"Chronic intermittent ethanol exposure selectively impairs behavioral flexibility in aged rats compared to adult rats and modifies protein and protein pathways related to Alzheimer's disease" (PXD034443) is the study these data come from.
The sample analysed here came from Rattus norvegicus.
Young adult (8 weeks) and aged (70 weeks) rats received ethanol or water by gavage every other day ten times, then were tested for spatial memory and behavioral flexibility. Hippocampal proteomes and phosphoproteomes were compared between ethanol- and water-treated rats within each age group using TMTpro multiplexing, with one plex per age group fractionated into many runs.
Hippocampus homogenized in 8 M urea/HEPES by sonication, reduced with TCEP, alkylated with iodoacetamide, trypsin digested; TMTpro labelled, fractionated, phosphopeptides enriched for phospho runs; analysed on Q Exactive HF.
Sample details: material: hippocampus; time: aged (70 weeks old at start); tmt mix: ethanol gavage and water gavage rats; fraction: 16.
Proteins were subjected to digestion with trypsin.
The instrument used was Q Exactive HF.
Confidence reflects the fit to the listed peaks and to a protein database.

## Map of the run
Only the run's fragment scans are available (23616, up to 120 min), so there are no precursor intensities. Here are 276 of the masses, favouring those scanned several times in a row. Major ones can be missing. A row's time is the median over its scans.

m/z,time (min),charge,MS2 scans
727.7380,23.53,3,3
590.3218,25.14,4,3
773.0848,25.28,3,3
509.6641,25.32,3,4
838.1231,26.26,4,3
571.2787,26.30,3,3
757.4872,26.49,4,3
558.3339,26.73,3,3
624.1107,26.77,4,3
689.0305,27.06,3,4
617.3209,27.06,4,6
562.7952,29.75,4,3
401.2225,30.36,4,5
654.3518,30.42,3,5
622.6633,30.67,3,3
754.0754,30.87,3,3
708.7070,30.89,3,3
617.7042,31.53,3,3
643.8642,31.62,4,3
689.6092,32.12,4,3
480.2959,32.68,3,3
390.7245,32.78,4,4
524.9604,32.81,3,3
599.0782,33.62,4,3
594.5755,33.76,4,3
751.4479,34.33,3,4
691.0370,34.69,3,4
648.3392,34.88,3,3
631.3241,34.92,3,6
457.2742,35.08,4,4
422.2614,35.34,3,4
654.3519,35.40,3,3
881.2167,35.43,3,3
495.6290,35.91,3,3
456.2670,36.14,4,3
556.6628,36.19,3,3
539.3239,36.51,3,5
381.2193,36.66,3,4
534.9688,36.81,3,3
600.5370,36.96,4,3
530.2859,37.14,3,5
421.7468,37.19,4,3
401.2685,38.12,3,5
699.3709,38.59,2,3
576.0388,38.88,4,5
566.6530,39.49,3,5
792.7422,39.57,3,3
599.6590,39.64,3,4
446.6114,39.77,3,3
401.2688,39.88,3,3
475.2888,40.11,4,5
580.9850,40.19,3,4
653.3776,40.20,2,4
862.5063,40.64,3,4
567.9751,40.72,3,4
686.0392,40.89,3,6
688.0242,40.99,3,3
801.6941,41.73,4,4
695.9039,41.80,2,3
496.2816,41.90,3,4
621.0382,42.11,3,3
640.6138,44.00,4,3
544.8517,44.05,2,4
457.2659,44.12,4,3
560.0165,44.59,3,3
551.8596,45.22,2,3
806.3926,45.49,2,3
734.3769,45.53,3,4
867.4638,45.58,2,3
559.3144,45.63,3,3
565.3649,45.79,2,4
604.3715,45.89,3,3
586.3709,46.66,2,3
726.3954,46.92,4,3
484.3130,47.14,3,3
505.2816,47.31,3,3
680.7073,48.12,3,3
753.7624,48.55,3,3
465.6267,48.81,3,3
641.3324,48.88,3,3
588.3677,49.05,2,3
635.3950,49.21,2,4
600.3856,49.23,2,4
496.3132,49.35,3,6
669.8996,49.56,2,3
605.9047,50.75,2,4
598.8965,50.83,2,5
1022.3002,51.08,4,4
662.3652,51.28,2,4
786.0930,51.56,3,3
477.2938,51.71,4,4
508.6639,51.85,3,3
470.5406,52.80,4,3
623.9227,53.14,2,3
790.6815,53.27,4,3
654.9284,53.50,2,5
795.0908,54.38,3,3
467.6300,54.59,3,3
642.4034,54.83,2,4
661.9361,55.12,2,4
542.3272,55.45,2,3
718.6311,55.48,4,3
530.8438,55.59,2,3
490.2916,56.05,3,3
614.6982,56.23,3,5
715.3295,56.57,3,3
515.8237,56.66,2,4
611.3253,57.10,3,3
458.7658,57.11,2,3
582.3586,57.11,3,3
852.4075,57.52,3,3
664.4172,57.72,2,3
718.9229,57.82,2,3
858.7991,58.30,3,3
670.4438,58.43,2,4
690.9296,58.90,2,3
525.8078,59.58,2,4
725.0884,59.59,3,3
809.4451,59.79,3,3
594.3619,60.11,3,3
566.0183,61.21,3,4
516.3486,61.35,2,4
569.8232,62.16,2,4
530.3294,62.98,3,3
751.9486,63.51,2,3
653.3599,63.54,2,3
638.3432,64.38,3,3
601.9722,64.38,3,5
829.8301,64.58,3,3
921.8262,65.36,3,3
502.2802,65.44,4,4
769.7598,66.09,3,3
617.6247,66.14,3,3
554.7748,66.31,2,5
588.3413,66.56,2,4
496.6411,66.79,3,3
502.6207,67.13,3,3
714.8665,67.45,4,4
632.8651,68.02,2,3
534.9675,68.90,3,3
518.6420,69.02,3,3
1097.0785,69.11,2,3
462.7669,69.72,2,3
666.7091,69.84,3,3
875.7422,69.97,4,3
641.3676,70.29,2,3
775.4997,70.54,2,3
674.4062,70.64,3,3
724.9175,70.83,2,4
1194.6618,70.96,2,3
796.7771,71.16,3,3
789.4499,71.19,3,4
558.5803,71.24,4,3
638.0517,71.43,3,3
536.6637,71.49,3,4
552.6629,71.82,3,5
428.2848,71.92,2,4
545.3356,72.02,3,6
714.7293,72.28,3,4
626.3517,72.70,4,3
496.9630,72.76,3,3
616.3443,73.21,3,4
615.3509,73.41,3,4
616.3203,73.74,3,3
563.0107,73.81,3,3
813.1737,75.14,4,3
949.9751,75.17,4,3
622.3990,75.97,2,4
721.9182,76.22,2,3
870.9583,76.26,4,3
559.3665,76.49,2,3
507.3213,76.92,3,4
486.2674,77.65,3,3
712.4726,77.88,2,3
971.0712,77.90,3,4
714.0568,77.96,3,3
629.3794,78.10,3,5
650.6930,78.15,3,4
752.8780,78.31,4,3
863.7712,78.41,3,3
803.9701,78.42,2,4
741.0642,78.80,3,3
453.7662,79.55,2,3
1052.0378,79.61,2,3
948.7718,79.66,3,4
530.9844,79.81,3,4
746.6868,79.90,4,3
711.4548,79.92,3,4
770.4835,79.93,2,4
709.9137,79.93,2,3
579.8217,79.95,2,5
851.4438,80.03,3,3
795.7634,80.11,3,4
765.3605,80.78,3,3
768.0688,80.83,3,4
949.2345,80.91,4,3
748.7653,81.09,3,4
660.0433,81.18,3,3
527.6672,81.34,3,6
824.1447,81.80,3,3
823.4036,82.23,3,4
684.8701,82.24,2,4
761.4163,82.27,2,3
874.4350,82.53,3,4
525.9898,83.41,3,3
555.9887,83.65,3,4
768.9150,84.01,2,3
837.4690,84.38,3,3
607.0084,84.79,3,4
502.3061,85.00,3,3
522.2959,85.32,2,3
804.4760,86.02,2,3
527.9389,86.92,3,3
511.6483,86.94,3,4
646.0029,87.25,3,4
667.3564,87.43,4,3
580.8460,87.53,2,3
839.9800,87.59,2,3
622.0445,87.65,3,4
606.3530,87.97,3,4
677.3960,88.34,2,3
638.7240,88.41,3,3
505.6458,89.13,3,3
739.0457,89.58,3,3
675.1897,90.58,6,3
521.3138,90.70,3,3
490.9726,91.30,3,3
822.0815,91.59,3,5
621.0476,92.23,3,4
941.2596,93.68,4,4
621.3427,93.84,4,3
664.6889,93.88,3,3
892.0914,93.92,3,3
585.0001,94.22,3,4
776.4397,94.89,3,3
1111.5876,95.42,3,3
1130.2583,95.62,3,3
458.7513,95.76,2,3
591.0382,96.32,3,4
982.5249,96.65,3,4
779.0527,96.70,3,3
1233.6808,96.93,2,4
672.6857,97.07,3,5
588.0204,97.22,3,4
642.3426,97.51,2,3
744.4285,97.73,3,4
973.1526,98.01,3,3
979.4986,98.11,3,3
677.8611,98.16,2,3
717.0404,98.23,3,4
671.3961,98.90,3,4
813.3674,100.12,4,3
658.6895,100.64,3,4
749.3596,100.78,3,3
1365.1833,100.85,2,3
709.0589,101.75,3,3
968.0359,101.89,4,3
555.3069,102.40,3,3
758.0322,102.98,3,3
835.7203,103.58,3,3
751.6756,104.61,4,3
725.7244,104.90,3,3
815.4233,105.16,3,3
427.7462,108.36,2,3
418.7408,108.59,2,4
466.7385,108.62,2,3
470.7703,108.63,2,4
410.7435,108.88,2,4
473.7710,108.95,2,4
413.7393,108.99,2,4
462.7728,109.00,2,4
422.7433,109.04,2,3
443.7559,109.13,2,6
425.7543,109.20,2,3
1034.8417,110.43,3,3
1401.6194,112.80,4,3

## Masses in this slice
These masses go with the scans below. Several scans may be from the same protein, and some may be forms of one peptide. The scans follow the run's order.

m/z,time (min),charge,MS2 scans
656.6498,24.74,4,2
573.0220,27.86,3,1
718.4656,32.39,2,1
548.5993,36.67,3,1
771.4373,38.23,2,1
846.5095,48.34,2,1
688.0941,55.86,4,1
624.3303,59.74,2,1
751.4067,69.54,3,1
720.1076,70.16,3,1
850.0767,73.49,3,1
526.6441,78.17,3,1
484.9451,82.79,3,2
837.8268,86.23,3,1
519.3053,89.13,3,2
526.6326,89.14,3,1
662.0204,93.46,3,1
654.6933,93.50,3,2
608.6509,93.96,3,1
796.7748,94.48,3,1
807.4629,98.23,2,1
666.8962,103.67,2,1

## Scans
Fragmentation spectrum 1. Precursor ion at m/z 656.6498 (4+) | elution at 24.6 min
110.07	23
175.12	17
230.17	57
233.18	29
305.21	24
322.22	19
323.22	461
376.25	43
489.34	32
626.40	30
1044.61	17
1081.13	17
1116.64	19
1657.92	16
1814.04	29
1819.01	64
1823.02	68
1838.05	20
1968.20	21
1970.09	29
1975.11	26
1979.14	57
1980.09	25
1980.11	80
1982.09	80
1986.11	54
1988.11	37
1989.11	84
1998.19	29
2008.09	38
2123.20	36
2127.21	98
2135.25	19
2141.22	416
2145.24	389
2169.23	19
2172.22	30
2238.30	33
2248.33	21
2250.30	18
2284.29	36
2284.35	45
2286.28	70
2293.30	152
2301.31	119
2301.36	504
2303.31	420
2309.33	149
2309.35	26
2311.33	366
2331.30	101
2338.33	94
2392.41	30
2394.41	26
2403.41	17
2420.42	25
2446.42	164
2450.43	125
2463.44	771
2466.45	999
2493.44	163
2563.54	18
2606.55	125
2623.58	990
Best hit: none found

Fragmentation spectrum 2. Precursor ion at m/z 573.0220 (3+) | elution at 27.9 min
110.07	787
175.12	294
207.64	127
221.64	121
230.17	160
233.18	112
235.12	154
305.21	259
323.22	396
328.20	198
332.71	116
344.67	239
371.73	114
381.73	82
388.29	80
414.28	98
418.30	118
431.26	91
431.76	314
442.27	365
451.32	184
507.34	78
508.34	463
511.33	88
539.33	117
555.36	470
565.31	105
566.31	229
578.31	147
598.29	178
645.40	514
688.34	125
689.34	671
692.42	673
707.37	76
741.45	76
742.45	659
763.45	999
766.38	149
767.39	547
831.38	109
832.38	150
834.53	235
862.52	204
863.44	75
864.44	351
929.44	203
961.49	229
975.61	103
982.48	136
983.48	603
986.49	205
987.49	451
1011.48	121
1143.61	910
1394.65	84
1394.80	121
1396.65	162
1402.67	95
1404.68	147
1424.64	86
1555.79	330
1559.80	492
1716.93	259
Best hit: (+304.21)-LHHAVIPHGK(+304.21) - 0.99
From: NADH dehydrogenase [ubiquinone] 1 alpha subcomplex subunit 9, mitochondrial (Ndufa9, Q5BK63)
Peak labels:
110.07	787	immonium H
175.12	294	n/a
207.64	127	n/a
221.64	121	n/a
230.17	160	n/a
233.18	112	n/a
235.12	154	n/a
305.21	259	cleaved tag
323.22	396	n/a
328.20	198	n/a
332.71	116	n/a
344.67	239	n/a
371.73	114	y4++
381.73	82	n/a
388.29	80	n/a
414.28	98	n/a
418.30	118	b1
431.26	91	n/a
431.76	314	b5++
442.27	365	n/a
451.32	184	y1
507.34	78	n/a
508.34	463	y2
511.33	88	n/a
539.33	117	n/a
555.36	470	b2
565.31	105	n/a
566.31	229	n/a
578.31	147	n/a
598.29	178	n/a
645.40	514	y3
688.34	125	n/a
689.34	671	n/a
692.42	673	b3
707.37	76	n/a
741.45	76	n/a
742.45	659	y4
763.45	999	b4
766.38	149	n/a
767.39	547	n/a
831.38	109	n/a
832.38	150	n/a
834.53	235	a5
862.52	204	b5
863.44	75	n/a
864.44	351	n/a
929.44	203	n/a
961.49	229	n/a
975.61	103	b6
982.48	136	n/a
983.48	603	n/a
986.49	205	n/a
987.49	451	n/a
1011.48	121	n/a
1143.61	910	n/a
1394.65	84	n/a
1394.80	121	n/a
1396.65	162	n/a
1402.67	95	n/a
1404.68	147	n/a
1424.64	86	n/a
1555.79	330	n/a
1559.80	492	n/a
1716.93	259	n/a

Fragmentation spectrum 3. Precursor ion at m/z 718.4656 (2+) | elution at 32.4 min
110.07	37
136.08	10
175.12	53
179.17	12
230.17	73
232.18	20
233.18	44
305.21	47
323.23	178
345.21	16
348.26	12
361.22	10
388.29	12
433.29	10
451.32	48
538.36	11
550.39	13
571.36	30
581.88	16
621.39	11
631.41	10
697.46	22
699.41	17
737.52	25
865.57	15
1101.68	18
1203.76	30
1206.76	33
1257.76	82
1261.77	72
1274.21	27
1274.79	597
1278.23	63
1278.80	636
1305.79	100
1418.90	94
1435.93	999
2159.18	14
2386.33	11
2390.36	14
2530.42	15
Best hit: (+304.21)-K(+304.21)QPISVR - 0.90
From: Tudor and KH domain-containing protein (Tdrkh, A6K2Q7)
Peak labels:
110.07	37	n/a
136.08	10	n/a
175.12	53	y1
179.17	12	n/a
230.17	73	n/a
232.18	20	n/a
233.18	44	n/a
305.21	47	cleaved tag
323.23	178	n/a
345.21	16	n/a
348.26	12	n/a
361.22	10	y3
388.29	12	n/a
433.29	10	n/a
451.32	48	n/a
538.36	11	b4++
550.39	13	n/a
571.36	30	y5
581.88	16	b5++
621.39	11	n/a
631.41	10	b6++
697.46	22	n/a
699.41	17	y6
737.52	25	b1
865.57	15	b2
1101.68	18	n/a
1203.76	30	n/a
1206.76	33	n/a
1257.76	82	n/a
1261.77	72	n/a
1274.21	27	n/a
1274.79	597	n/a
1278.23	63	n/a
1278.80	636	n/a
1305.79	100	n/a
1418.90	94	n/a
1435.93	999	precursor
2159.18	14	n/a
2386.33	11	n/a
2390.36	14	n/a
2530.42	15	n/a

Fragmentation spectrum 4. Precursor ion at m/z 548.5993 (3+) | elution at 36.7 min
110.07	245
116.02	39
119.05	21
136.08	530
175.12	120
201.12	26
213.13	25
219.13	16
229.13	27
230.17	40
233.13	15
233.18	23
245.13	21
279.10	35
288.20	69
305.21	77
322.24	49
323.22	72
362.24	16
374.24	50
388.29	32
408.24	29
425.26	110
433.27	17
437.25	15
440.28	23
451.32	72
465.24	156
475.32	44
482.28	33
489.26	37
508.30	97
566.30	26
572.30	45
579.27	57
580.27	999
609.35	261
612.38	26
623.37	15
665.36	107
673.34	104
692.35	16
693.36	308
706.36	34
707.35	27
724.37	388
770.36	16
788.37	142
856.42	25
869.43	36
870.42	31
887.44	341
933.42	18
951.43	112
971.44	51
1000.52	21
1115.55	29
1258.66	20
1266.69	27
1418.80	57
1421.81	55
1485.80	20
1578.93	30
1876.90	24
Best hit: (+304.21)-C(+57.02)DIYDTM(+15.99)HLR - 0.99
From: NADH dehydrogenase [ubiquinone] 1 alpha subcomplex subunit 9, mitochondrial (Ndufa9, Q5BK63)
Peak labels:
110.07	245	immonium H
116.02	39	n/a
119.05	21	n/a
136.08	530	immonium Y
175.12	120	y1
201.12	26	n/a
213.13	25	y3++
219.13	16	n/a
229.13	27	n/a
230.17	40	n/a
233.13	15	n/a
233.18	23	n/a
245.13	21	n/a
279.10	35	internal-YD
288.20	69	y2
305.21	77	cleaved tag
322.24	49	n/a
323.22	72	n/a
362.24	16	n/a
374.24	50	n/a
388.29	32	n/a
408.24	29	y3-NH3
425.26	110	y3
433.27	17	n/a
437.25	15	a1
440.28	23	n/a
451.32	72	n/a
465.24	156	b1
475.32	44	n/a
482.28	33	n/a
489.26	37	n/a
508.30	97	y4-CH4SO
566.30	26	n/a
572.30	45	y4
579.27	57	n/a
580.27	999	b2
609.35	261	y5-CH4SO
612.38	26	n/a
623.37	15	n/a
665.36	107	a3
673.34	104	y5
692.35	16	n/a
693.36	308	b3
706.36	34	n/a
707.35	27	n/a
724.37	388	y6-CH4SO
770.36	16	y6-H2O
788.37	142	y6
856.42	25	b4
869.43	36	n/a
870.42	31	n/a
887.44	341	y7-CH4SO
933.42	18	y7-H2O
951.43	112	y7
971.44	51	b5
1000.52	21	y8-CH4SO
1115.55	29	y9-CH4SO
1258.66	20	n/a
1266.69	27	n/a
1418.80	57	n/a
1421.81	55	n/a
1485.80	20	n/a
1578.93	30	n/a
1876.90	24	n/a

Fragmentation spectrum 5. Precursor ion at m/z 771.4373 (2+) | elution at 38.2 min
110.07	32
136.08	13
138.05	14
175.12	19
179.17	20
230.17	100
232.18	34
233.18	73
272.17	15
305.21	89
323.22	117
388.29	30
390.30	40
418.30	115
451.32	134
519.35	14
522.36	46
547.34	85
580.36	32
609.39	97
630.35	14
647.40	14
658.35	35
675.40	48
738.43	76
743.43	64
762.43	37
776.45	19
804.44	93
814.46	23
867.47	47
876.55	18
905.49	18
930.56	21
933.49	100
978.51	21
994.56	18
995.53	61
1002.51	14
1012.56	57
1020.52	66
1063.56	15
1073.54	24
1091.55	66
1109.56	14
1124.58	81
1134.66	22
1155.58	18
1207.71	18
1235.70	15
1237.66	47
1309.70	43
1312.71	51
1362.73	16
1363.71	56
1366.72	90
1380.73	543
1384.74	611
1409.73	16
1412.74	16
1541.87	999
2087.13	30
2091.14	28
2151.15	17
Best hit: (+304.21)-LEQEESAK(+304.21) - 0.99
From: Golgin subfamily A member 4 (Golga4, Q5U4E6)
Peak labels:
110.07	32	n/a
136.08	13	n/a
138.05	14	n/a
175.12	19	n/a
179.17	20	n/a
230.17	100	n/a
232.18	34	n/a
233.18	73	n/a
272.17	15	n/a
305.21	89	cleaved tag
323.22	117	n/a
388.29	30	n/a
390.30	40	a1
418.30	115	b1
451.32	134	y1
519.35	14	a2
522.36	46	y2
547.34	85	b2
580.36	32	n/a
609.39	97	y3
630.35	14	n/a
647.40	14	a3
658.35	35	n/a
675.40	48	b3
738.43	76	y4
743.43	64	n/a
762.43	37	precursor-H2O++
776.45	19	a4
804.44	93	b4
814.46	23	n/a
867.47	47	y5
876.55	18	n/a
905.49	18	a5
930.56	21	n/a
933.49	100	b5
978.51	21	y6-NH3
994.56	18	n/a
995.53	61	y6
1002.51	14	b6-H2O
1012.56	57	n/a
1020.52	66	b6
1063.56	15	a7
1073.54	24	b7-H2O
1091.55	66	b7
1109.56	14	n/a
1124.58	81	y7
1134.66	22	n/a
1155.58	18	n/a
1207.71	18	n/a
1235.70	15	n/a
1237.66	47	n/a
1309.70	43	n/a
1312.71	51	n/a
1362.73	16	n/a
1363.71	56	n/a
1366.72	90	n/a
1380.73	543	n/a
1384.74	611	n/a
1409.73	16	n/a
1412.74	16	n/a
1541.87	999	precursor
2087.13	30	n/a
2091.14	28	n/a
2151.15	17	n/a

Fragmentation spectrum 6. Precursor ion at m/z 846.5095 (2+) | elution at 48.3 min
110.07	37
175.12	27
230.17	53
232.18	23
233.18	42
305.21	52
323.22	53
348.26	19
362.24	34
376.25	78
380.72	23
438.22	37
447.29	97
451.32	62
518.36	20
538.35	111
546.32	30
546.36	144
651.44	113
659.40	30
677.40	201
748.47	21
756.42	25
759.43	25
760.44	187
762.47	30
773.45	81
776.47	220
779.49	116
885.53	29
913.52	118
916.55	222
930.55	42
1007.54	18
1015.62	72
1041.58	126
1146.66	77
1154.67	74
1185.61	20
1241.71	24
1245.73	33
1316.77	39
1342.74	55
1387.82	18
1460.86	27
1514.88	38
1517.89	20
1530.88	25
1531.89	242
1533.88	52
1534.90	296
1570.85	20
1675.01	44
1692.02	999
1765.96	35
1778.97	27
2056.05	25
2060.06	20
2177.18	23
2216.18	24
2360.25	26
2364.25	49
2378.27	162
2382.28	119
Best hit: (+304.21)-AAVMVHQLSK(+304.21) - 0.99
From: Catenin beta-1 (Ctnnb1, Q9WU82)
Peak labels:
110.07	37	immonium H
175.12	27	n/a
230.17	53	n/a
232.18	23	n/a
233.18	42	n/a
305.21	52	cleaved tag
323.22	53	n/a
348.26	19	a1
362.24	34	n/a
376.25	78	b1
380.72	23	n/a
438.22	37	n/a
447.29	97	b2
451.32	62	y1
518.36	20	a3
538.35	111	y2
546.32	30	n/a
546.36	144	b3
651.44	113	y3
659.40	30	n/a
677.40	201	b4
748.47	21	a5
756.42	25	n/a
759.43	25	n/a
760.44	187	n/a
762.47	30	y4-NH3
773.45	81	n/a
776.47	220	b5
779.49	116	y4
885.53	29	a6
913.52	118	b6
916.55	222	y5
930.55	42	n/a
1007.54	18	n/a
1015.62	72	y6
1041.58	126	b7
1146.66	77	y7
1154.67	74	b8
1185.61	20	n/a
1241.71	24	b9
1245.73	33	y8
1316.77	39	y9
1342.74	55	n/a
1387.82	18	n/a
1460.86	27	n/a
1514.88	38	n/a
1517.89	20	n/a
1530.88	25	n/a
1531.89	242	n/a
1533.88	52	n/a
1534.90	296	n/a
1570.85	20	n/a
1675.01	44	n/a
1692.02	999	precursor
1765.96	35	n/a
1778.97	27	n/a
2056.05	25	n/a
2060.06	20	n/a
2177.18	23	n/a
2216.18	24	n/a
2360.25	26	n/a
2364.25	49	n/a
2378.27	162	n/a
2382.28	119	n/a

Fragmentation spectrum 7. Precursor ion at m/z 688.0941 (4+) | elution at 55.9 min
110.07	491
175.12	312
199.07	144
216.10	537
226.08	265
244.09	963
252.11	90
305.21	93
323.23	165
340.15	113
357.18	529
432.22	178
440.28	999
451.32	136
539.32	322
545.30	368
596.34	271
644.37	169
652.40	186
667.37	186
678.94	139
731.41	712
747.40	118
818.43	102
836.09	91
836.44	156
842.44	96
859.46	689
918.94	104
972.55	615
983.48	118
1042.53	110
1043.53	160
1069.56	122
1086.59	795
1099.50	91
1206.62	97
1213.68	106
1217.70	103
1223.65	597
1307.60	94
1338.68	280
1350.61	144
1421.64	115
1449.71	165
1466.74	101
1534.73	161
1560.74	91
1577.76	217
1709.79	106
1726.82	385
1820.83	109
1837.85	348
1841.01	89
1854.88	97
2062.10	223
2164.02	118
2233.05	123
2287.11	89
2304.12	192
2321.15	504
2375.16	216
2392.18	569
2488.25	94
Best hit: (+304.21)-NELAYQMEQDHNLQSVLQER - 0.99
From: ATP-dependent RNA helicase A (Dhx9, A0A8I6ABZ7)
Peak labels:
110.07	491	immonium H
175.12	312	y1
199.07	144	n/a
216.10	537	internal-QS
226.08	265	n/a
244.09	963	internal-QD
252.11	90	internal-HN
305.21	93	cleaved tag
323.23	165	n/a
340.15	113	n/a
357.18	529	n/a
432.22	178	y3
440.28	999	n/a
451.32	136	n/a
539.32	322	n/a
545.30	368	y4
596.34	271	n/a
644.37	169	y5
652.40	186	n/a
667.37	186	n/a
678.94	139	n/a
731.41	712	y6
747.40	118	n/a
818.43	102	n/a
836.09	91	n/a
836.44	156	n/a
842.44	96	y7-NH3
859.46	689	y7
918.94	104	y15-H2O++
972.55	615	y8
983.48	118	n/a
1042.53	110	n/a
1043.53	160	n/a
1069.56	122	y9-NH3
1086.59	795	y9
1099.50	91	n/a
1206.62	97	y10-NH3
1213.68	106	n/a
1217.70	103	n/a
1223.65	597	y10
1307.60	94	n/a
1338.68	280	y11
1350.61	144	n/a
1421.64	115	n/a
1449.71	165	y12-NH3
1466.74	101	y12
1534.73	161	n/a
1560.74	91	n/a
1577.76	217	y13-H2O
1709.79	106	y14-NH3
1726.82	385	y14
1820.83	109	n/a
1837.85	348	y15-NH3
1841.01	89	n/a
1854.88	97	y15
2062.10	223	n/a
2164.02	118	n/a
2233.05	123	n/a
2287.11	89	n/a
2304.12	192	n/a
2321.15	504	n/a
2375.16	216	n/a
2392.18	569	n/a
2488.25	94	n/a

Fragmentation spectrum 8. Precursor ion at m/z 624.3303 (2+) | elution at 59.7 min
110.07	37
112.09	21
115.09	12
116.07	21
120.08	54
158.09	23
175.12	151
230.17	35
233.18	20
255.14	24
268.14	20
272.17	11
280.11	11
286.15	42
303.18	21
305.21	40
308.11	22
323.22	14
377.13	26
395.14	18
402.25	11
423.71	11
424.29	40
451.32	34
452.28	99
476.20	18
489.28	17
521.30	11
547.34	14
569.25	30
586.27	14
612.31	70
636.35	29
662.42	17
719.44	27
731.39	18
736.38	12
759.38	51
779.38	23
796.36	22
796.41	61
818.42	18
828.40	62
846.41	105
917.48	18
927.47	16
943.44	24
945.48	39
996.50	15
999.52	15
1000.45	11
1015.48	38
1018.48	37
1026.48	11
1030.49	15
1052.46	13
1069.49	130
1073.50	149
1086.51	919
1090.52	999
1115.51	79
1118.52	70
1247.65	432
Best hit: (+304.21)-FC(+57.02)FSVQR - 0.99
From: CD99 antigen-like protein 2 (Cd99l2, Q8R1R5)
Peak labels:
110.07	37	n/a
112.09	21	immonium R-NH3
115.09	12	n/a
116.07	21	n/a
120.08	54	immonium F
158.09	23	y1-NH3
175.12	151	y1
230.17	35	n/a
233.18	20	n/a
255.14	24	n/a
268.14	20	n/a
272.17	11	n/a
280.11	11	n/a
286.15	42	y2-NH3
303.18	21	y2
305.21	40	cleaved tag
308.11	22	n/a
323.22	14	n/a
377.13	26	n/a
395.14	18	n/a
402.25	11	y3
423.71	11	n/a
424.29	40	a1
451.32	34	n/a
452.28	99	b1
476.20	18	n/a
489.28	17	y4
521.30	11	n/a
547.34	14	n/a
569.25	30	n/a
586.27	14	n/a
612.31	70	b2
636.35	29	y5
662.42	17	n/a
719.44	27	n/a
731.39	18	a3
736.38	12	n/a
759.38	51	b3
779.38	23	n/a
796.36	22	n/a
796.41	61	n/a
818.42	18	a4
828.40	62	b4-H2O
846.41	105	b4
917.48	18	a5
927.47	16	b5-H2O
943.44	24	n/a
945.48	39	b5
996.50	15	n/a
999.52	15	n/a
1000.45	11	n/a
1015.48	38	n/a
1018.48	37	n/a
1026.48	11	n/a
1030.49	15	n/a
1052.46	13	n/a
1069.49	130	n/a
1073.50	149	n/a
1086.51	919	n/a
1090.52	999	n/a
1115.51	79	n/a
1118.52	70	n/a
1247.65	432	precursor
Probably mixed in: (+304.21)-FPLGPC(+57.02)PR/2 at m/z 624.35, with 272.17 [y2]; 586.27 [y5]; 662.42 [b3]; 719.44 [b4]; 796.41 [y7]

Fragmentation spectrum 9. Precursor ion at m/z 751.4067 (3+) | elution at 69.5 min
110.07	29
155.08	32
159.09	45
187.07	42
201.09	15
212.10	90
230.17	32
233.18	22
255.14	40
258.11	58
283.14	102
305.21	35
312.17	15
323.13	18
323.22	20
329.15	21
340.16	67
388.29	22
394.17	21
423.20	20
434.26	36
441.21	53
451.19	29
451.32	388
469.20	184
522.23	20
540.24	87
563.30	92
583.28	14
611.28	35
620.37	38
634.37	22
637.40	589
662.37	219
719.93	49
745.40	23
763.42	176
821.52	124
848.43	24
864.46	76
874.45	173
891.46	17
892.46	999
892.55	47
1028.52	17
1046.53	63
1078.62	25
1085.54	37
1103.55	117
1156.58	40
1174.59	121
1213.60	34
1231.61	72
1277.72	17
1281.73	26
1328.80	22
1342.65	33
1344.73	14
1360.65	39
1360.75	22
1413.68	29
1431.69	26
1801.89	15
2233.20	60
Best hit: (+304.21)-EEVTEPGGAGEAALWK(+304.21) - 0.99
From: Tudor and KH domain-containing protein (Tdrkh, A6K2Q7)
Peak labels:
110.07	29	n/a
155.08	32	internal-PG
159.09	45	immonium W
187.07	42	internal-GE
201.09	15	internal-EA
212.10	90	internal-PGG
230.17	32	n/a
233.18	22	n/a
255.14	40	n/a
258.11	58	internal-AGE
283.14	102	internal-PGGA
305.21	35	cleaved tag
312.17	15	n/a
323.13	18	n/a
323.22	20	n/a
329.15	21	internal-AGEA
340.16	67	internal-PGGAG
388.29	22	n/a
394.17	21	n/a
423.20	20	n/a
434.26	36	b1
441.21	53	n/a
451.19	29	n/a
451.32	388	y1
469.20	184	internal-PGGAGE
522.23	20	n/a
540.24	87	n/a
563.30	92	b2
583.28	14	n/a
611.28	35	n/a
620.37	38	y2-NH3
634.37	22	a3
637.40	589	y2
662.37	219	b3
719.93	49	n/a
745.40	23	y12++
763.42	176	b4
821.52	124	y4
848.43	24	n/a
864.46	76	a5
874.45	173	b5-H2O
891.46	17	n/a
892.46	999	b5
892.55	47	y5
1028.52	17	b7-H2O
1046.53	63	b7
1078.62	25	y7
1085.54	37	b8-H2O
1103.55	117	b8
1156.58	40	b9-H2O
1174.59	121	b9
1213.60	34	b10-H2O
1231.61	72	b10
1277.72	17	n/a
1281.73	26	n/a
1328.80	22	n/a
1342.65	33	b11-H2O
1344.73	14	n/a
1360.65	39	b11
1360.75	22	y11
1413.68	29	b12-H2O
1431.69	26	b12
1801.89	15	b15
2233.20	60	n/a

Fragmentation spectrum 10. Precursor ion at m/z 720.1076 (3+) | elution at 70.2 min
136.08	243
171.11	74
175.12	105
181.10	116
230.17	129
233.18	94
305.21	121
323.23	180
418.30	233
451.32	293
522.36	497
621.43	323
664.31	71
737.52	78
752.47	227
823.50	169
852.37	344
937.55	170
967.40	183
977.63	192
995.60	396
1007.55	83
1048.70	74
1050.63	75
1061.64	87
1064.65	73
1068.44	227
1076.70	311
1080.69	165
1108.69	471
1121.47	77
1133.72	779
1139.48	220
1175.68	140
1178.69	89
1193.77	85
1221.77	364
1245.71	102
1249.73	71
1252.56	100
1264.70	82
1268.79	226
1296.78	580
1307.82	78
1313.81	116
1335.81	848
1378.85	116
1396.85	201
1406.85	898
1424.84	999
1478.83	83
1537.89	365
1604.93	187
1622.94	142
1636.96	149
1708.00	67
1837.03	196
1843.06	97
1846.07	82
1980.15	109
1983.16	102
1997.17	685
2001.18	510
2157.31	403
Best hit: (+304.21)-K(+304.21)EELLNAMVAK(+304.21) - 0.99
From: Coronin-7 (Coro7, O35828)
Peak labels:
136.08	243	n/a
171.11	74	n/a
175.12	105	n/a
181.10	116	n/a
230.17	129	n/a
233.18	94	n/a
305.21	121	cleaved tag
323.23	180	n/a
418.30	233	n/a
451.32	293	y1
522.36	497	y2
621.43	323	y3
664.31	71	n/a
737.52	78	b1
752.47	227	y4
823.50	169	y5
852.37	344	n/a
937.55	170	y6
967.40	183	n/a
977.63	192	n/a
995.60	396	b3
1007.55	83	n/a
1048.70	74	n/a
1050.63	75	y7
1061.64	87	n/a
1064.65	73	n/a
1068.44	227	n/a
1076.70	311	n/a
1080.69	165	a4
1108.69	471	b4
1121.47	77	n/a
1133.72	779	n/a
1139.48	220	n/a
1175.68	140	n/a
1178.69	89	n/a
1193.77	85	a5
1221.77	364	b5
1245.71	102	n/a
1249.73	71	n/a
1252.56	100	n/a
1264.70	82	n/a
1268.79	226	n/a
1296.78	580	n/a
1307.82	78	a6
1313.81	116	n/a
1335.81	848	b6
1378.85	116	a7
1396.85	201	n/a
1406.85	898	b7
1424.84	999	n/a
1478.83	83	n/a
1537.89	365	b8
1604.93	187	n/a
1622.94	142	n/a
1636.96	149	b9
1708.00	67	b10
1837.03	196	n/a
1843.06	97	n/a
1846.07	82	n/a
1980.15	109	n/a
1983.16	102	n/a
1997.17	685	n/a
2001.18	510	n/a
2157.31	403	n/a

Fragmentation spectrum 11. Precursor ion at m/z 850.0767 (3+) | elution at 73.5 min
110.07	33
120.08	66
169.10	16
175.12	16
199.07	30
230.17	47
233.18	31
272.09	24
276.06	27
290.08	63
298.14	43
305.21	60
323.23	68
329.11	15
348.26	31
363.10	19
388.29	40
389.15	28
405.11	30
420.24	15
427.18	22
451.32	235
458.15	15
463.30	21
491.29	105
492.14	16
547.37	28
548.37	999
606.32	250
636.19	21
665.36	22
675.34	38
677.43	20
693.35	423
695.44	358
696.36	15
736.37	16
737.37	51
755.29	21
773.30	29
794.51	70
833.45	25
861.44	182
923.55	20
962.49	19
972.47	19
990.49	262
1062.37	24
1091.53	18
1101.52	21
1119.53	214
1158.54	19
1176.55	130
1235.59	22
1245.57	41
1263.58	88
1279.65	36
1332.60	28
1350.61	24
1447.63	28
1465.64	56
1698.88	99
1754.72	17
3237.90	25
Best hit: (+304.21)-WN(+0.98)SPAEEGSSDC(+57.02)EVFPK(+304.21) - 0.99
From: Heat shock 70 kDa protein 4 (Hspa4, O88600)
Peak labels:
110.07	33	n/a
120.08	66	immonium F
169.10	16	internal-PA
175.12	16	n/a
199.07	30	n/a
230.17	47	n/a
233.18	31	n/a
272.09	24	n/a
276.06	27	internal-DC(+57.02)
290.08	63	internal-C(+57.02)E
298.14	43	internal-PAE
305.21	60	cleaved tag
323.23	68	n/a
329.11	15	n/a
348.26	31	n/a
363.10	19	internal-SDC(+57.02)
388.29	40	n/a
389.15	28	internal-C(+57.02)EV
405.11	30	internal-DC(+57.02)E
420.24	15	n/a
427.18	22	internal-PAEE
451.32	235	y1
458.15	15	n/a
463.30	21	a1
491.29	105	b1
492.14	16	internal-SDC(+57.02)E
547.37	28	n/a
548.37	999	y2
606.32	250	b2
636.19	21	n/a
665.36	22	a3
675.34	38	b3-H2O
677.43	20	y3-H2O
693.35	423	b3
695.44	358	y3
696.36	15	n/a
736.37	16	n/a
737.37	51	n/a
755.29	21	n/a
773.30	29	n/a
794.51	70	y4
833.45	25	a5
861.44	182	b5
923.55	20	y5
962.49	19	a6
972.47	19	b6-H2O
990.49	262	b6
1062.37	24	n/a
1091.53	18	a7
1101.52	21	b7-H2O
1119.53	214	b7
1158.54	19	b8-H2O
1176.55	130	b8
1235.59	22	a9
1245.57	41	b9-H2O
1263.58	88	b9
1279.65	36	n/a
1332.60	28	b10-H2O
1350.61	24	b10
1447.63	28	b11-H2O
1465.64	56	b11
1698.88	99	n/a
1754.72	17	b13
3237.90	25	n/a

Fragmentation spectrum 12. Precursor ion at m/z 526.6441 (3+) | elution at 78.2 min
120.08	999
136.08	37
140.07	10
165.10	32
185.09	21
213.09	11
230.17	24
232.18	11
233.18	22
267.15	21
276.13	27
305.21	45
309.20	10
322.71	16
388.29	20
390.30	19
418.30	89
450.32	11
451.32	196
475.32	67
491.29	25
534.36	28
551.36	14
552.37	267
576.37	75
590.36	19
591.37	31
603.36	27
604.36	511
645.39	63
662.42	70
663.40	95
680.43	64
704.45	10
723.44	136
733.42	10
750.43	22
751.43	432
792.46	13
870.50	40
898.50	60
Best hit: (+304.21)-LGEFFQTK(+304.21) - 0.99
From: 116 kDa U5 small nuclear ribonucleoprotein component (Eftud2, F1LM66)
Peak labels:
120.08	999	immonium F
136.08	37	n/a
140.07	10	n/a
165.10	32	n/a
185.09	21	n/a
213.09	11	n/a
230.17	24	n/a
232.18	11	n/a
233.18	22	n/a
267.15	21	n/a
276.13	27	internal-FQ
305.21	45	cleaved tag
309.20	10	n/a
322.71	16	n/a
388.29	20	n/a
390.30	19	a1
418.30	89	b1
450.32	11	n/a
451.32	196	y1
475.32	67	b2
491.29	25	n/a
534.36	28	y2-H2O
551.36	14	n/a
552.37	267	y2
576.37	75	a3
590.36	19	n/a
591.37	31	n/a
603.36	27	n/a
604.36	511	b3
645.39	63	n/a
662.42	70	y3-H2O
663.40	95	y3-NH3
680.43	64	y3
704.45	10	n/a
723.44	136	a4
733.42	10	b4-H2O
750.43	22	n/a
751.43	432	b4
792.46	13	n/a
870.50	40	a5
898.50	60	b5

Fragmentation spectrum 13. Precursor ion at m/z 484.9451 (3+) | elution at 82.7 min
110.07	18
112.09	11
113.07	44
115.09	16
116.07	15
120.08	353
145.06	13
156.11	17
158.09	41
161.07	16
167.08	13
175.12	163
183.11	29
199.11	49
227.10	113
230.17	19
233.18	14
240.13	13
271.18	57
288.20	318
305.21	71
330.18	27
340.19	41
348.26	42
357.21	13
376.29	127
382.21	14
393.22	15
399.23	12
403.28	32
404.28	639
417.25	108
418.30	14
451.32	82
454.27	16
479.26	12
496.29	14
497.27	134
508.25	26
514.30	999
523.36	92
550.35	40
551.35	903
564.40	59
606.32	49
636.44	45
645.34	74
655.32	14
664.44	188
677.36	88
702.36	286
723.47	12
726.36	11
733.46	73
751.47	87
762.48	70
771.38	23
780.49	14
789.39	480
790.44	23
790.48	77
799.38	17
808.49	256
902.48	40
Best hit: (+304.21)-VFLSGMPELR - 0.99
From: AP-1 complex subunit mu-1 (Ap1m1, Q32Q06) (or a close relative)
Peak labels:
110.07	18	n/a
112.09	11	immonium R-NH3
113.07	44	n/a
115.09	16	n/a
116.07	15	n/a
120.08	353	immonium F
145.06	13	internal-SG
156.11	17	n/a
158.09	41	y1-NH3
161.07	16	n/a
167.08	13	n/a
175.12	163	y1
183.11	29	n/a
199.11	49	internal-PE-CO
227.10	113	internal-PE
230.17	19	n/a
233.18	14	n/a
240.13	13	n/a
271.18	57	y2-NH3
288.20	318	y2
305.21	71	cleaved tag
330.18	27	n/a
340.19	41	internal-PEL
348.26	42	n/a
357.21	13	n/a
376.29	127	a1
382.21	14	n/a
393.22	15	n/a
399.23	12	y3-H2O
403.28	32	n/a
404.28	639	b1
417.25	108	y3
418.30	14	n/a
451.32	82	n/a
454.27	16	n/a
479.26	12	n/a
496.29	14	y4-H2O
497.27	134	y4-NH3
508.25	26	n/a
514.30	999	y4
523.36	92	a2
550.35	40	n/a
551.35	903	b2
564.40	59	n/a
606.32	49	n/a
636.44	45	a3
645.34	74	y5
655.32	14	n/a
664.44	188	b3
677.36	88	n/a
702.36	286	y6
723.47	12	a4
726.36	11	n/a
733.46	73	b4-H2O
751.47	87	b4
762.48	70	n/a
771.38	23	y7-H2O
780.49	14	a5
789.39	480	y7
790.44	23	n/a
790.48	77	b5-H2O
799.38	17	n/a
808.49	256	b5
902.48	40	y8

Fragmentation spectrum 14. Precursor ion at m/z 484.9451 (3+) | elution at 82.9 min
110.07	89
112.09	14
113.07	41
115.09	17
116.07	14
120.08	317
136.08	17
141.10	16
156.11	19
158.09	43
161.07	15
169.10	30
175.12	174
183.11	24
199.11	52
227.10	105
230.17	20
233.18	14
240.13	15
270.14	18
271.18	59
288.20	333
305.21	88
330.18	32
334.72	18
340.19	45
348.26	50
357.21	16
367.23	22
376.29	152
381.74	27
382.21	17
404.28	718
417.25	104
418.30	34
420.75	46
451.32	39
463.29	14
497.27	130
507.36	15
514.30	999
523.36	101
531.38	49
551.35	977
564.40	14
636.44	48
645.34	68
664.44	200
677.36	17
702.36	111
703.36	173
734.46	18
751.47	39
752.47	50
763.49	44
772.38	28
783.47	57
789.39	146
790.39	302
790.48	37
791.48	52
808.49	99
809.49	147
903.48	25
Same precursor as scan 13 and at about the same time. The peaks in common include that scan's b5, y1, y2, y3, y4, y5, y6 and y7.
Best hit: (+304.21)-VFLSGMPELR - 0.99
From: AP-1 complex subunit mu-1 (Ap1m1, Q32Q06) (or a close relative)
Peak labels:
110.07	89	n/a
112.09	14	immonium R-NH3
113.07	41	n/a
115.09	17	n/a
116.07	14	n/a
120.08	317	immonium F
136.08	17	n/a
141.10	16	n/a
156.11	19	n/a
158.09	43	y1-NH3
161.07	15	n/a
169.10	30	n/a
175.12	174	y1
183.11	24	n/a
199.11	52	internal-PE-CO
227.10	105	internal-PE
230.17	20	n/a
233.18	14	n/a
240.13	15	n/a
270.14	18	n/a
271.18	59	y2-NH3
288.20	333	y2
305.21	88	cleaved tag
330.18	32	n/a
334.72	18	n/a
340.19	45	internal-PEL
348.26	50	n/a
357.21	16	n/a
367.23	22	n/a
376.29	152	a1
381.74	27	n/a
382.21	17	n/a
404.28	718	b1
417.25	104	y3
418.30	34	n/a
420.75	46	n/a
451.32	39	n/a
463.29	14	n/a
497.27	130	y4-NH3
507.36	15	n/a
514.30	999	y4
523.36	101	a2
531.38	49	n/a
551.35	977	b2
564.40	14	n/a
636.44	48	a3
645.34	68	y5
664.44	200	b3
677.36	17	n/a
702.36	111	y6
703.36	173	n/a
734.46	18	n/a
751.47	39	b4
752.47	50	n/a
763.49	44	n/a
772.38	28	n/a
783.47	57	n/a
789.39	146	y7
790.39	302	n/a
790.48	37	b5-H2O
791.48	52	n/a
808.49	99	b5
809.49	147	n/a
903.48	25	n/a

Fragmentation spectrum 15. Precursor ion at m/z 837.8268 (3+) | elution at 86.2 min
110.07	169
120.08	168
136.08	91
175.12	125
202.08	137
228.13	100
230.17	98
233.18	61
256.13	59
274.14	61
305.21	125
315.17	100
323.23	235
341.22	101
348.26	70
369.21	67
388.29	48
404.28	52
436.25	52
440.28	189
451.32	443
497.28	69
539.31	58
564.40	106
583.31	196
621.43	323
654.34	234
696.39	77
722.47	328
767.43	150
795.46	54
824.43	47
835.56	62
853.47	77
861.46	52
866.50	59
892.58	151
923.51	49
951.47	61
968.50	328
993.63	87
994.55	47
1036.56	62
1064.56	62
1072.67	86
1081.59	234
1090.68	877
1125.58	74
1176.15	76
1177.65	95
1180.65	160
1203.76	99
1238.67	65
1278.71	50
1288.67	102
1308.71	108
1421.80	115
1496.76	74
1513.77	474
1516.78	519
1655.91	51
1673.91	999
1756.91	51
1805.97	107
Best hit: (+304.21)-SNLAYDIVQLPTGLTGIK(+304.21) - 0.99
From: Heat shock 70 kDa protein 4 (Hspa4, O88600)
Peak labels:
110.07	169	n/a
120.08	168	n/a
136.08	91	immonium Y
175.12	125	n/a
202.08	137	n/a
228.13	100	n/a
230.17	98	n/a
233.18	61	n/a
256.13	59	internal-PTG
274.14	61	n/a
305.21	125	cleaved tag
315.17	100	n/a
323.23	235	n/a
341.22	101	internal-IVQ
348.26	70	n/a
369.21	67	internal-LPTG
388.29	48	n/a
404.28	52	n/a
436.25	52	n/a
440.28	189	n/a
451.32	443	y1
497.28	69	n/a
539.31	58	n/a
564.40	106	y2
583.31	196	n/a
621.43	323	y3
654.34	234	n/a
696.39	77	n/a
722.47	328	y4
767.43	150	n/a
795.46	54	n/a
824.43	47	n/a
835.56	62	y5
853.47	77	b5
861.46	52	n/a
866.50	59	n/a
892.58	151	y6
923.51	49	n/a
951.47	61	b6-NH3
968.50	328	b6
993.63	87	y7
994.55	47	n/a
1036.56	62	n/a
1064.56	62	b7-NH3
1072.67	86	y8-H2O
1081.59	234	b7
1090.68	877	y8
1125.58	74	n/a
1176.15	76	n/a
1177.65	95	n/a
1180.65	160	b8
1203.76	99	y9
1238.67	65	n/a
1278.71	50	n/a
1288.67	102	n/a
1308.71	108	b9
1421.80	115	b10
1496.76	74	n/a
1513.77	474	n/a
1516.78	519	n/a
1655.91	51	n/a
1673.91	999	n/a
1756.91	51	n/a
1805.97	107	n/a

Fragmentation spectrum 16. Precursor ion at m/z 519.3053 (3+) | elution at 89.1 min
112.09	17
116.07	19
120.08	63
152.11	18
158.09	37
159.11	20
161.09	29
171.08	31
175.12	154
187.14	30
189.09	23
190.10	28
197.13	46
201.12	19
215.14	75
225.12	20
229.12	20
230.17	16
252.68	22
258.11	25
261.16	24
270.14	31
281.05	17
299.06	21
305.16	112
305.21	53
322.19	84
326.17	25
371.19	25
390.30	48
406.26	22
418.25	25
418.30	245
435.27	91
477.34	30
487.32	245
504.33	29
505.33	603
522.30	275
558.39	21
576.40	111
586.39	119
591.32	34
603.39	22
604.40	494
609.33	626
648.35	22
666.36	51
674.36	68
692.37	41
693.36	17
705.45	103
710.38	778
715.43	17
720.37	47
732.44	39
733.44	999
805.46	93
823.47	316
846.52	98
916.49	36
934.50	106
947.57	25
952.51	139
Best hit: (+304.21)-LSVELTSSLFR - 0.99
From: Catenin beta-1 (Ctnnb1, Q9WU82)
Peak labels:
112.09	17	immonium R-NH3
116.07	19	n/a
120.08	63	immonium F
152.11	18	n/a
158.09	37	y1-NH3
159.11	20	n/a
161.09	29	internal-TS-CO
171.08	31	internal-TS-H2O
175.12	154	y1
187.14	30	internal-LT-CO
189.09	23	internal-TS
190.10	28	n/a
197.13	46	internal-LT-H2O
201.12	19	internal-SL
215.14	75	internal-LT
225.12	20	n/a
229.12	20	internal-VE
230.17	16	n/a
252.68	22	n/a
258.11	25	n/a
261.16	24	n/a
270.14	31	n/a
281.05	17	n/a
299.06	21	n/a
305.16	112	y2-NH3
305.21	53	cleaved tag
322.19	84	y2
326.17	25	n/a
371.19	25	n/a
390.30	48	a1
406.26	22	n/a
418.25	25	y3-NH3
418.30	245	b1
435.27	91	y3
477.34	30	a2
487.32	245	b2-H2O
504.33	29	n/a
505.33	603	b2
522.30	275	y4
558.39	21	n/a
576.40	111	a3
586.39	119	b3-H2O
591.32	34	y5-H2O
603.39	22	n/a
604.40	494	b3
609.33	626	y5
648.35	22	n/a
666.36	51	n/a
674.36	68	n/a
692.37	41	y6-H2O
693.36	17	y6-NH3
705.45	103	a4
710.38	778	y6
715.43	17	b4-H2O
720.37	47	n/a
732.44	39	n/a
733.44	999	b4
805.46	93	y7-H2O
823.47	316	y7
846.52	98	b5
916.49	36	n/a
934.50	106	y8-H2O
947.57	25	b6
952.51	139	y8

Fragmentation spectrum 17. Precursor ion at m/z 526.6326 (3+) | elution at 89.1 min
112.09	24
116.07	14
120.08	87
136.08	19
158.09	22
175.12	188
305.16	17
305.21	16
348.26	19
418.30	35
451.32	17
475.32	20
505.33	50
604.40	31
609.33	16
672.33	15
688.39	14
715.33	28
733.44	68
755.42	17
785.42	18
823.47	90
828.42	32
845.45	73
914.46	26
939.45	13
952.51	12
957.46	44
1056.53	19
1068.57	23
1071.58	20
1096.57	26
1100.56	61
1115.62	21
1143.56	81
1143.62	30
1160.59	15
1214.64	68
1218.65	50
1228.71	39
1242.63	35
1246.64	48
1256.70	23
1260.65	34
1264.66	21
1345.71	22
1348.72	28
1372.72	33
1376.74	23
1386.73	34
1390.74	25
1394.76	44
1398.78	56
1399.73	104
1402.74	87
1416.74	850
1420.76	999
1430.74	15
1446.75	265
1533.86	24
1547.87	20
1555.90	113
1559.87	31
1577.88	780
Best hit: (+304.21)-LSVELTSSLFR + a sodium ion in place of a proton (+21.982 Da) (site open) - 0.40
From: Catenin beta-1 (Ctnnb1, Q9WU82), if the peptide is right
Peak labels:
112.09	24	immonium R-NH3
116.07	14	n/a
120.08	87	immonium F
136.08	19	n/a
158.09	22	y1-NH3
175.12	188	y1
305.16	17	y2-NH3
305.21	16	cleaved tag
348.26	19	n/a
418.30	35	b1
451.32	17	n/a
475.32	20	n/a
505.33	50	b2
604.40	31	b3
609.33	16	y5
672.33	15	n/a
688.39	14	n/a
715.33	28	n/a
733.44	68	n/a
755.42	17	b4
785.42	18	n/a
823.47	90	y7
828.42	32	n/a
845.45	73	n/a
914.46	26	n/a
939.45	13	n/a
952.51	12	n/a
957.46	44	y8-NH3
1056.53	19	y9-NH3
1068.57	23	n/a
1071.58	20	n/a
1096.57	26	n/a
1100.56	61	n/a
1115.62	21	a8
1143.56	81	y10-NH3
1143.62	30	b8
1160.59	15	y10
1214.64	68	n/a
1218.65	50	n/a
1228.71	39	a9
1242.63	35	n/a
1246.64	48	n/a
1256.70	23	b9
1260.65	34	n/a
1264.66	21	n/a
1345.71	22	n/a
1348.72	28	n/a
1372.72	33	n/a
1376.74	23	n/a
1386.73	34	n/a
1390.74	25	n/a
1394.76	44	n/a
1398.78	56	n/a
1399.73	104	n/a
1402.74	87	n/a
1416.74	850	n/a
1420.76	999	n/a
1430.74	15	n/a
1446.75	265	n/a
1533.86	24	n/a
1547.87	20	n/a
1555.90	113	n/a
1559.87	31	n/a
1577.88	780	precursor

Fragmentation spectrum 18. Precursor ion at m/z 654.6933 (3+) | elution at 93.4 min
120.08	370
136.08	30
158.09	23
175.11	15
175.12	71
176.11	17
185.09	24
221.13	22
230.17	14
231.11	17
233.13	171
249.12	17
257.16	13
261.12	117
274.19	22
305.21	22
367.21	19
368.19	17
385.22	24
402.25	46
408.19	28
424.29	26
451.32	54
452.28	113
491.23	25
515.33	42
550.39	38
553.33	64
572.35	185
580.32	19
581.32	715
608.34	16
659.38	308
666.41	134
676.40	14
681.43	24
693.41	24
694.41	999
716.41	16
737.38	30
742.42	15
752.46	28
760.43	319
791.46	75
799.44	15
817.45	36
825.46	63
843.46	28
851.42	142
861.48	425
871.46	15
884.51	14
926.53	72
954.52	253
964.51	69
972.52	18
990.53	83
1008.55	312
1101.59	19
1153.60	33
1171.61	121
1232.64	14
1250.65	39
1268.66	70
Best hit: (+304.21)-FEIPYFTTSGIQVR - 0.99
From: AP-1 complex subunit mu-1 (Ap1m1, Q32Q06)
Peak labels:
120.08	370	immonium F
136.08	30	immonium Y
158.09	23	y1-NH3
175.11	15	n/a
175.12	71	y1
176.11	17	n/a
185.09	24	n/a
221.13	22	internal-FT-CO
230.17	14	n/a
231.11	17	internal-FT-H2O
233.13	171	internal-PY-CO
249.12	17	internal-FT
257.16	13	y2-NH3
261.12	117	internal-PY
274.19	22	y2
305.21	22	cleaved tag
367.21	19	n/a
368.19	17	n/a
385.22	24	y3-NH3
402.25	46	y3
408.19	28	internal-PYF
424.29	26	a1
451.32	54	n/a
452.28	113	b1
491.23	25	n/a
515.33	42	y4
550.39	38	n/a
553.33	64	a2
572.35	185	y5
580.32	19	n/a
581.32	715	b2
608.34	16	n/a
659.38	308	y6
666.41	134	a3
676.40	14	b3-H2O
681.43	24	n/a
693.41	24	n/a
694.41	999	b3
716.41	16	n/a
737.38	30	n/a
742.42	15	y7-H2O
752.46	28	n/a
760.43	319	y7
791.46	75	b4
799.44	15	n/a
817.45	36	n/a
825.46	63	n/a
843.46	28	y8-H2O
851.42	142	n/a
861.48	425	y8
871.46	15	n/a
884.51	14	n/a
926.53	72	a5
954.52	253	b5
964.51	69	n/a
972.52	18	n/a
990.53	83	y9-H2O
1008.55	312	y9
1101.59	19	b6
1153.60	33	y10-H2O
1171.61	121	y10
1232.64	14	n/a
1250.65	39	y11-H2O
1268.66	70	y11

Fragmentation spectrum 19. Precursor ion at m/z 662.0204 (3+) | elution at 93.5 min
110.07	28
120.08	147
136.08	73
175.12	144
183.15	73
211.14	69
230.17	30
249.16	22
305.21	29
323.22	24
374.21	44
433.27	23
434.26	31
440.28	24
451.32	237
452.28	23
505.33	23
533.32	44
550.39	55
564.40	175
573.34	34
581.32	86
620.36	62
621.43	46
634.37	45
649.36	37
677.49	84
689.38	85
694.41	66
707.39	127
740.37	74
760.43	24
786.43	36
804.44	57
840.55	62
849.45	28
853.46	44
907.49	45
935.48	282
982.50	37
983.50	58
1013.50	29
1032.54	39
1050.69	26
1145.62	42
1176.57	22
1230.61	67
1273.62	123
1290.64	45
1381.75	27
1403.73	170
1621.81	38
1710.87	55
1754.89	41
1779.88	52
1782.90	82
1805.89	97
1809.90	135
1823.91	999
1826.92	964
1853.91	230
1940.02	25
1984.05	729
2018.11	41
Best hit: unassigned

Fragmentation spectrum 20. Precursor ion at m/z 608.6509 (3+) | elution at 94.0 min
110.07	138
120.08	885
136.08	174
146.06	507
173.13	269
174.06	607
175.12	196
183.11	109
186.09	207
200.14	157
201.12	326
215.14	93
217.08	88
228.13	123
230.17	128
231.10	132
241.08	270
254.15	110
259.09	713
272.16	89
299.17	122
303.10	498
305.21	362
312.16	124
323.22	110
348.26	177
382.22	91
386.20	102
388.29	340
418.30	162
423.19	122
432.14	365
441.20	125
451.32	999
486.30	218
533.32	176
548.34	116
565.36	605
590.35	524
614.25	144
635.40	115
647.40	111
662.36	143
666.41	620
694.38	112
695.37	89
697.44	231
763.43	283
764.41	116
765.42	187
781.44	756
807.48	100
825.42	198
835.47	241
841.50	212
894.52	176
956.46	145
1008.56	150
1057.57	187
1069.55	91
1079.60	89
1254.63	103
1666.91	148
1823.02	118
Best hit: (+42.01)-MEEISLANLDTNK(+304.21) - 0.99
From: Ataxin 7-like 3B (Atxn7l3b, A0ABK0L834)
Peak labels:
110.07	138	n/a
120.08	885	n/a
136.08	174	n/a
146.06	507	a1
173.13	269	n/a
174.06	607	b1
175.12	196	n/a
183.11	109	n/a
186.09	207	n/a
200.14	157	n/a
201.12	326	n/a
215.14	93	n/a
217.08	88	n/a
228.13	123	n/a
230.17	128	n/a
231.10	132	n/a
241.08	270	n/a
254.15	110	internal-SLA-H2O
259.09	713	n/a
272.16	89	internal-SLA
299.17	122	internal-LAN
303.10	498	b2
305.21	362	cleaved tag
312.16	124	n/a
323.22	110	n/a
348.26	177	n/a
382.22	91	y4-H2O++
386.20	102	internal-SLAN
388.29	340	n/a
418.30	162	n/a
423.19	122	n/a
432.14	365	b3
441.20	125	n/a
451.32	999	y1
486.30	218	n/a
533.32	176	n/a
548.34	116	y2-NH3
565.36	605	y2
590.35	524	n/a
614.25	144	b5-H2O
635.40	115	n/a
647.40	111	n/a
662.36	143	n/a
666.41	620	y3
694.38	112	n/a
695.37	89	n/a
697.44	231	n/a
763.43	283	y4-H2O
764.41	116	y4-NH3
765.42	187	n/a
781.44	756	y4
807.48	100	n/a
825.42	198	n/a
835.47	241	n/a
841.50	212	n/a
894.52	176	y5
956.46	145	n/a
1008.56	150	y6
1057.57	187	n/a
1069.55	91	n/a
1079.60	89	y7
1254.63	103	n/a
1666.91	148	n/a
1823.02	118	n/a

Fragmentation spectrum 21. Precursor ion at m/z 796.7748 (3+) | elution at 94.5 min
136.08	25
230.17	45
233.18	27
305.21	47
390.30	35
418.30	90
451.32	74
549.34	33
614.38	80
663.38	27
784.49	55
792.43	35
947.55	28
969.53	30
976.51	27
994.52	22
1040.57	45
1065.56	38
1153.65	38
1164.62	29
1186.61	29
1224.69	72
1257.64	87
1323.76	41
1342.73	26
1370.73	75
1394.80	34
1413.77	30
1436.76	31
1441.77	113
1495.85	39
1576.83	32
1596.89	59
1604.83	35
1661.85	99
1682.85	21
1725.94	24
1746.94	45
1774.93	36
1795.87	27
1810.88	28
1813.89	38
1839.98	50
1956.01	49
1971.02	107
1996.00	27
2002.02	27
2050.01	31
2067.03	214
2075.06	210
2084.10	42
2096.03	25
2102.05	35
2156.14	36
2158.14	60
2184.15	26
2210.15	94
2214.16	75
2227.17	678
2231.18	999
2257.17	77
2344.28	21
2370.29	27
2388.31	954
Best hit: no peptide assigned

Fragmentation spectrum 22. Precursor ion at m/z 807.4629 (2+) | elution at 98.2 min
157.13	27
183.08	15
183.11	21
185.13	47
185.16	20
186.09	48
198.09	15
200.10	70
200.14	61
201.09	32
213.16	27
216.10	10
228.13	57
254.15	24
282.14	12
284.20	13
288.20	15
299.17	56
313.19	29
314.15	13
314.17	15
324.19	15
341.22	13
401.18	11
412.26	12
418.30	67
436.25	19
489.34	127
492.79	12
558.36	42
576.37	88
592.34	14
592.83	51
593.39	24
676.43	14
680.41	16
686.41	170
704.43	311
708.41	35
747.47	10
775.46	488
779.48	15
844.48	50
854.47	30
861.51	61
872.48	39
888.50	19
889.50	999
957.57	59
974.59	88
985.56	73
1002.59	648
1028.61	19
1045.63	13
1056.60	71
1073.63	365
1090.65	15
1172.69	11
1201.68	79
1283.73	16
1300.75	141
Best hit: no confident match

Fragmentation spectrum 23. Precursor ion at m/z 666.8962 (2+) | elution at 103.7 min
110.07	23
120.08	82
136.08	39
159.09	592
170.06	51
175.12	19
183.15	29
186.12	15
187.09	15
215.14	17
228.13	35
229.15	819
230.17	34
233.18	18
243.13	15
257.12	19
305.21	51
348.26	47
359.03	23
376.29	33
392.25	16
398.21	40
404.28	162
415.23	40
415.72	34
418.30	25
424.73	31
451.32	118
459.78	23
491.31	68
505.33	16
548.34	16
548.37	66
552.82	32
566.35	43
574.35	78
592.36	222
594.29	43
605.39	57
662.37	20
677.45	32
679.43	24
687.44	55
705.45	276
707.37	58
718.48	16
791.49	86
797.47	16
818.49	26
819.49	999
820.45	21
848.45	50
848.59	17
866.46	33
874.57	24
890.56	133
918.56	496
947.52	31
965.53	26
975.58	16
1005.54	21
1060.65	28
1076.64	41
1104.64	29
Best hit: (+304.21)-VSTLNVWPL - 0.99
From: Ubiquitin carboxyl-terminal hydrolase 47 (Usp47, A0A8I6A571)
Peak labels:
110.07	23	n/a
120.08	82	n/a
136.08	39	n/a
159.09	592	immonium W
170.06	51	n/a
175.12	19	n/a
183.15	29	n/a
186.12	15	n/a
187.09	15	n/a
215.14	17	internal-TL
228.13	35	internal-LN
229.15	819	y2
230.17	34	n/a
233.18	18	n/a
243.13	15	n/a
257.12	19	n/a
305.21	51	cleaved tag
348.26	47	n/a
359.03	23	n/a
376.29	33	a1
392.25	16	n/a
398.21	40	n/a
404.28	162	b1
415.23	40	y3
415.72	34	n/a
418.30	25	n/a
424.73	31	n/a
451.32	118	n/a
459.78	23	n/a
491.31	68	b2
505.33	16	n/a
548.34	16	n/a
548.37	66	n/a
552.82	32	n/a
566.35	43	n/a
574.35	78	b3-H2O
592.36	222	b3
594.29	43	n/a
605.39	57	n/a
662.37	20	n/a
677.45	32	a4
679.43	24	n/a
687.44	55	b4-H2O
705.45	276	b4
707.37	58	n/a
718.48	16	n/a
791.49	86	a5
797.47	16	n/a
818.49	26	n/a
819.49	999	b5
820.45	21	n/a
848.45	50	n/a
848.59	17	n/a
866.46	33	n/a
874.57	24	n/a
890.56	133	a6
918.56	496	b6
947.52	31	n/a
965.53	26	n/a
975.58	16	n/a
1005.54	21	n/a
1060.65	28	n/a
1076.64	41	a7
1104.64	29	b7

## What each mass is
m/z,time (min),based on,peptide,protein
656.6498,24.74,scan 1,no label,-
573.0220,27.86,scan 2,(+304.21)-LHHAVIPHGK(+304.21),Ndufa9
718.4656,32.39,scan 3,(+304.21)-K(+304.21)QPISVR,Tdrkh
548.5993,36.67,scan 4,(+304.21)-C(+57.02)DIYDTM(+15.99)HLR,Ndufa9
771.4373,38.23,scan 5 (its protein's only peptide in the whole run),(+304.21)-LEQEESAK(+304.21),Golga4 (rests on one peptide)
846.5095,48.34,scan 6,(+304.21)-AAVMVHQLSK(+304.21),Ctnnb1
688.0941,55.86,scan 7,(+304.21)-NELAYQMEQDHNLQSVLQER,Dhx9
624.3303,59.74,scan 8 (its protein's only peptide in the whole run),(+304.21)-FC(+57.02)FSVQR,Cd99l2 (rests on one peptide)
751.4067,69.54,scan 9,(+304.21)-EEVTEPGGAGEAALWK(+304.21),Tdrkh
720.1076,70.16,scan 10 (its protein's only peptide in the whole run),(+304.21)-K(+304.21)EELLNAMVAK(+304.21),Coro7 (rests on one peptide)
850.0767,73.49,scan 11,(+304.21)-WN(+0.98)SPAEEGSSDC(+57.02)EVFPK(+304.21),Hspa4
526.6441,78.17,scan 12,(+304.21)-LGEFFQTK(+304.21),Eftud2
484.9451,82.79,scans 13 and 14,(+304.21)-VFLSGMPELR,Ap1m1 (or a close relative)
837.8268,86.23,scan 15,(+304.21)-SNLAYDIVQLPTGLTGIK(+304.21),Hspa4
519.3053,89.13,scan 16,(+304.21)-LSVELTSSLFR,Ctnnb1
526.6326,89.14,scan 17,(+304.21)-LSVELTSSLFR with a sodium ion in place of a proton (+21.982 Da); the site is not settled (only a guess),"Ctnnb1, if the peptide is right"
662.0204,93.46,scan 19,no label,-
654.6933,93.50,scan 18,(+304.21)-FEIPYFTTSGIQVR,Ap1m1
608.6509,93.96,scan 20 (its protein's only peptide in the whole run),(+42.01)-MEEISLANLDTNK(+304.21),Atxn7l3b (rests on one peptide)
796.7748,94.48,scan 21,no label,-
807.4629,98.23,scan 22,no label,-
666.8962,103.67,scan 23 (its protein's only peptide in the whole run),(+304.21)-VSTLNVWPL,Usp47 (rests on one peptide)

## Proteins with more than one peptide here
- Scans 2 and 4: 2 peptides of NADH dehydrogenase [ubiquinone] 1 alpha subcomplex subunit 9, mitochondrial (Ndufa9, Q5BK63). These scans cover residues 36-45 and 86-95 of its 377 residues.
- Scans 3 and 9: 2 peptides of Tudor and KH domain-containing protein (Tdrkh, A6K2Q7). These scans cover residues 215-221 and 223-238 of its 560 residues.
- Scans 6 and 16: 2 peptides of Catenin beta-1 (Ctnnb1, Q9WU82). These scans cover residues 171-180 and 674-684 of its 781 residues. Scan 17 may belong here too.
- Scans 11 and 15: 2 peptides of Heat shock 70 kDa protein 4 (Hspa4, O88600). These scans cover residues 85-102 and 406-422 of its 840 residues.
- Scans 13, 14 and 18: 2 peptides of AP-1 complex subunit mu-1 (Ap1m1, Q32Q06). These scans cover residues 202-211 and 380-393 of its 423 residues. 1 of the peptides could also come from a close relative.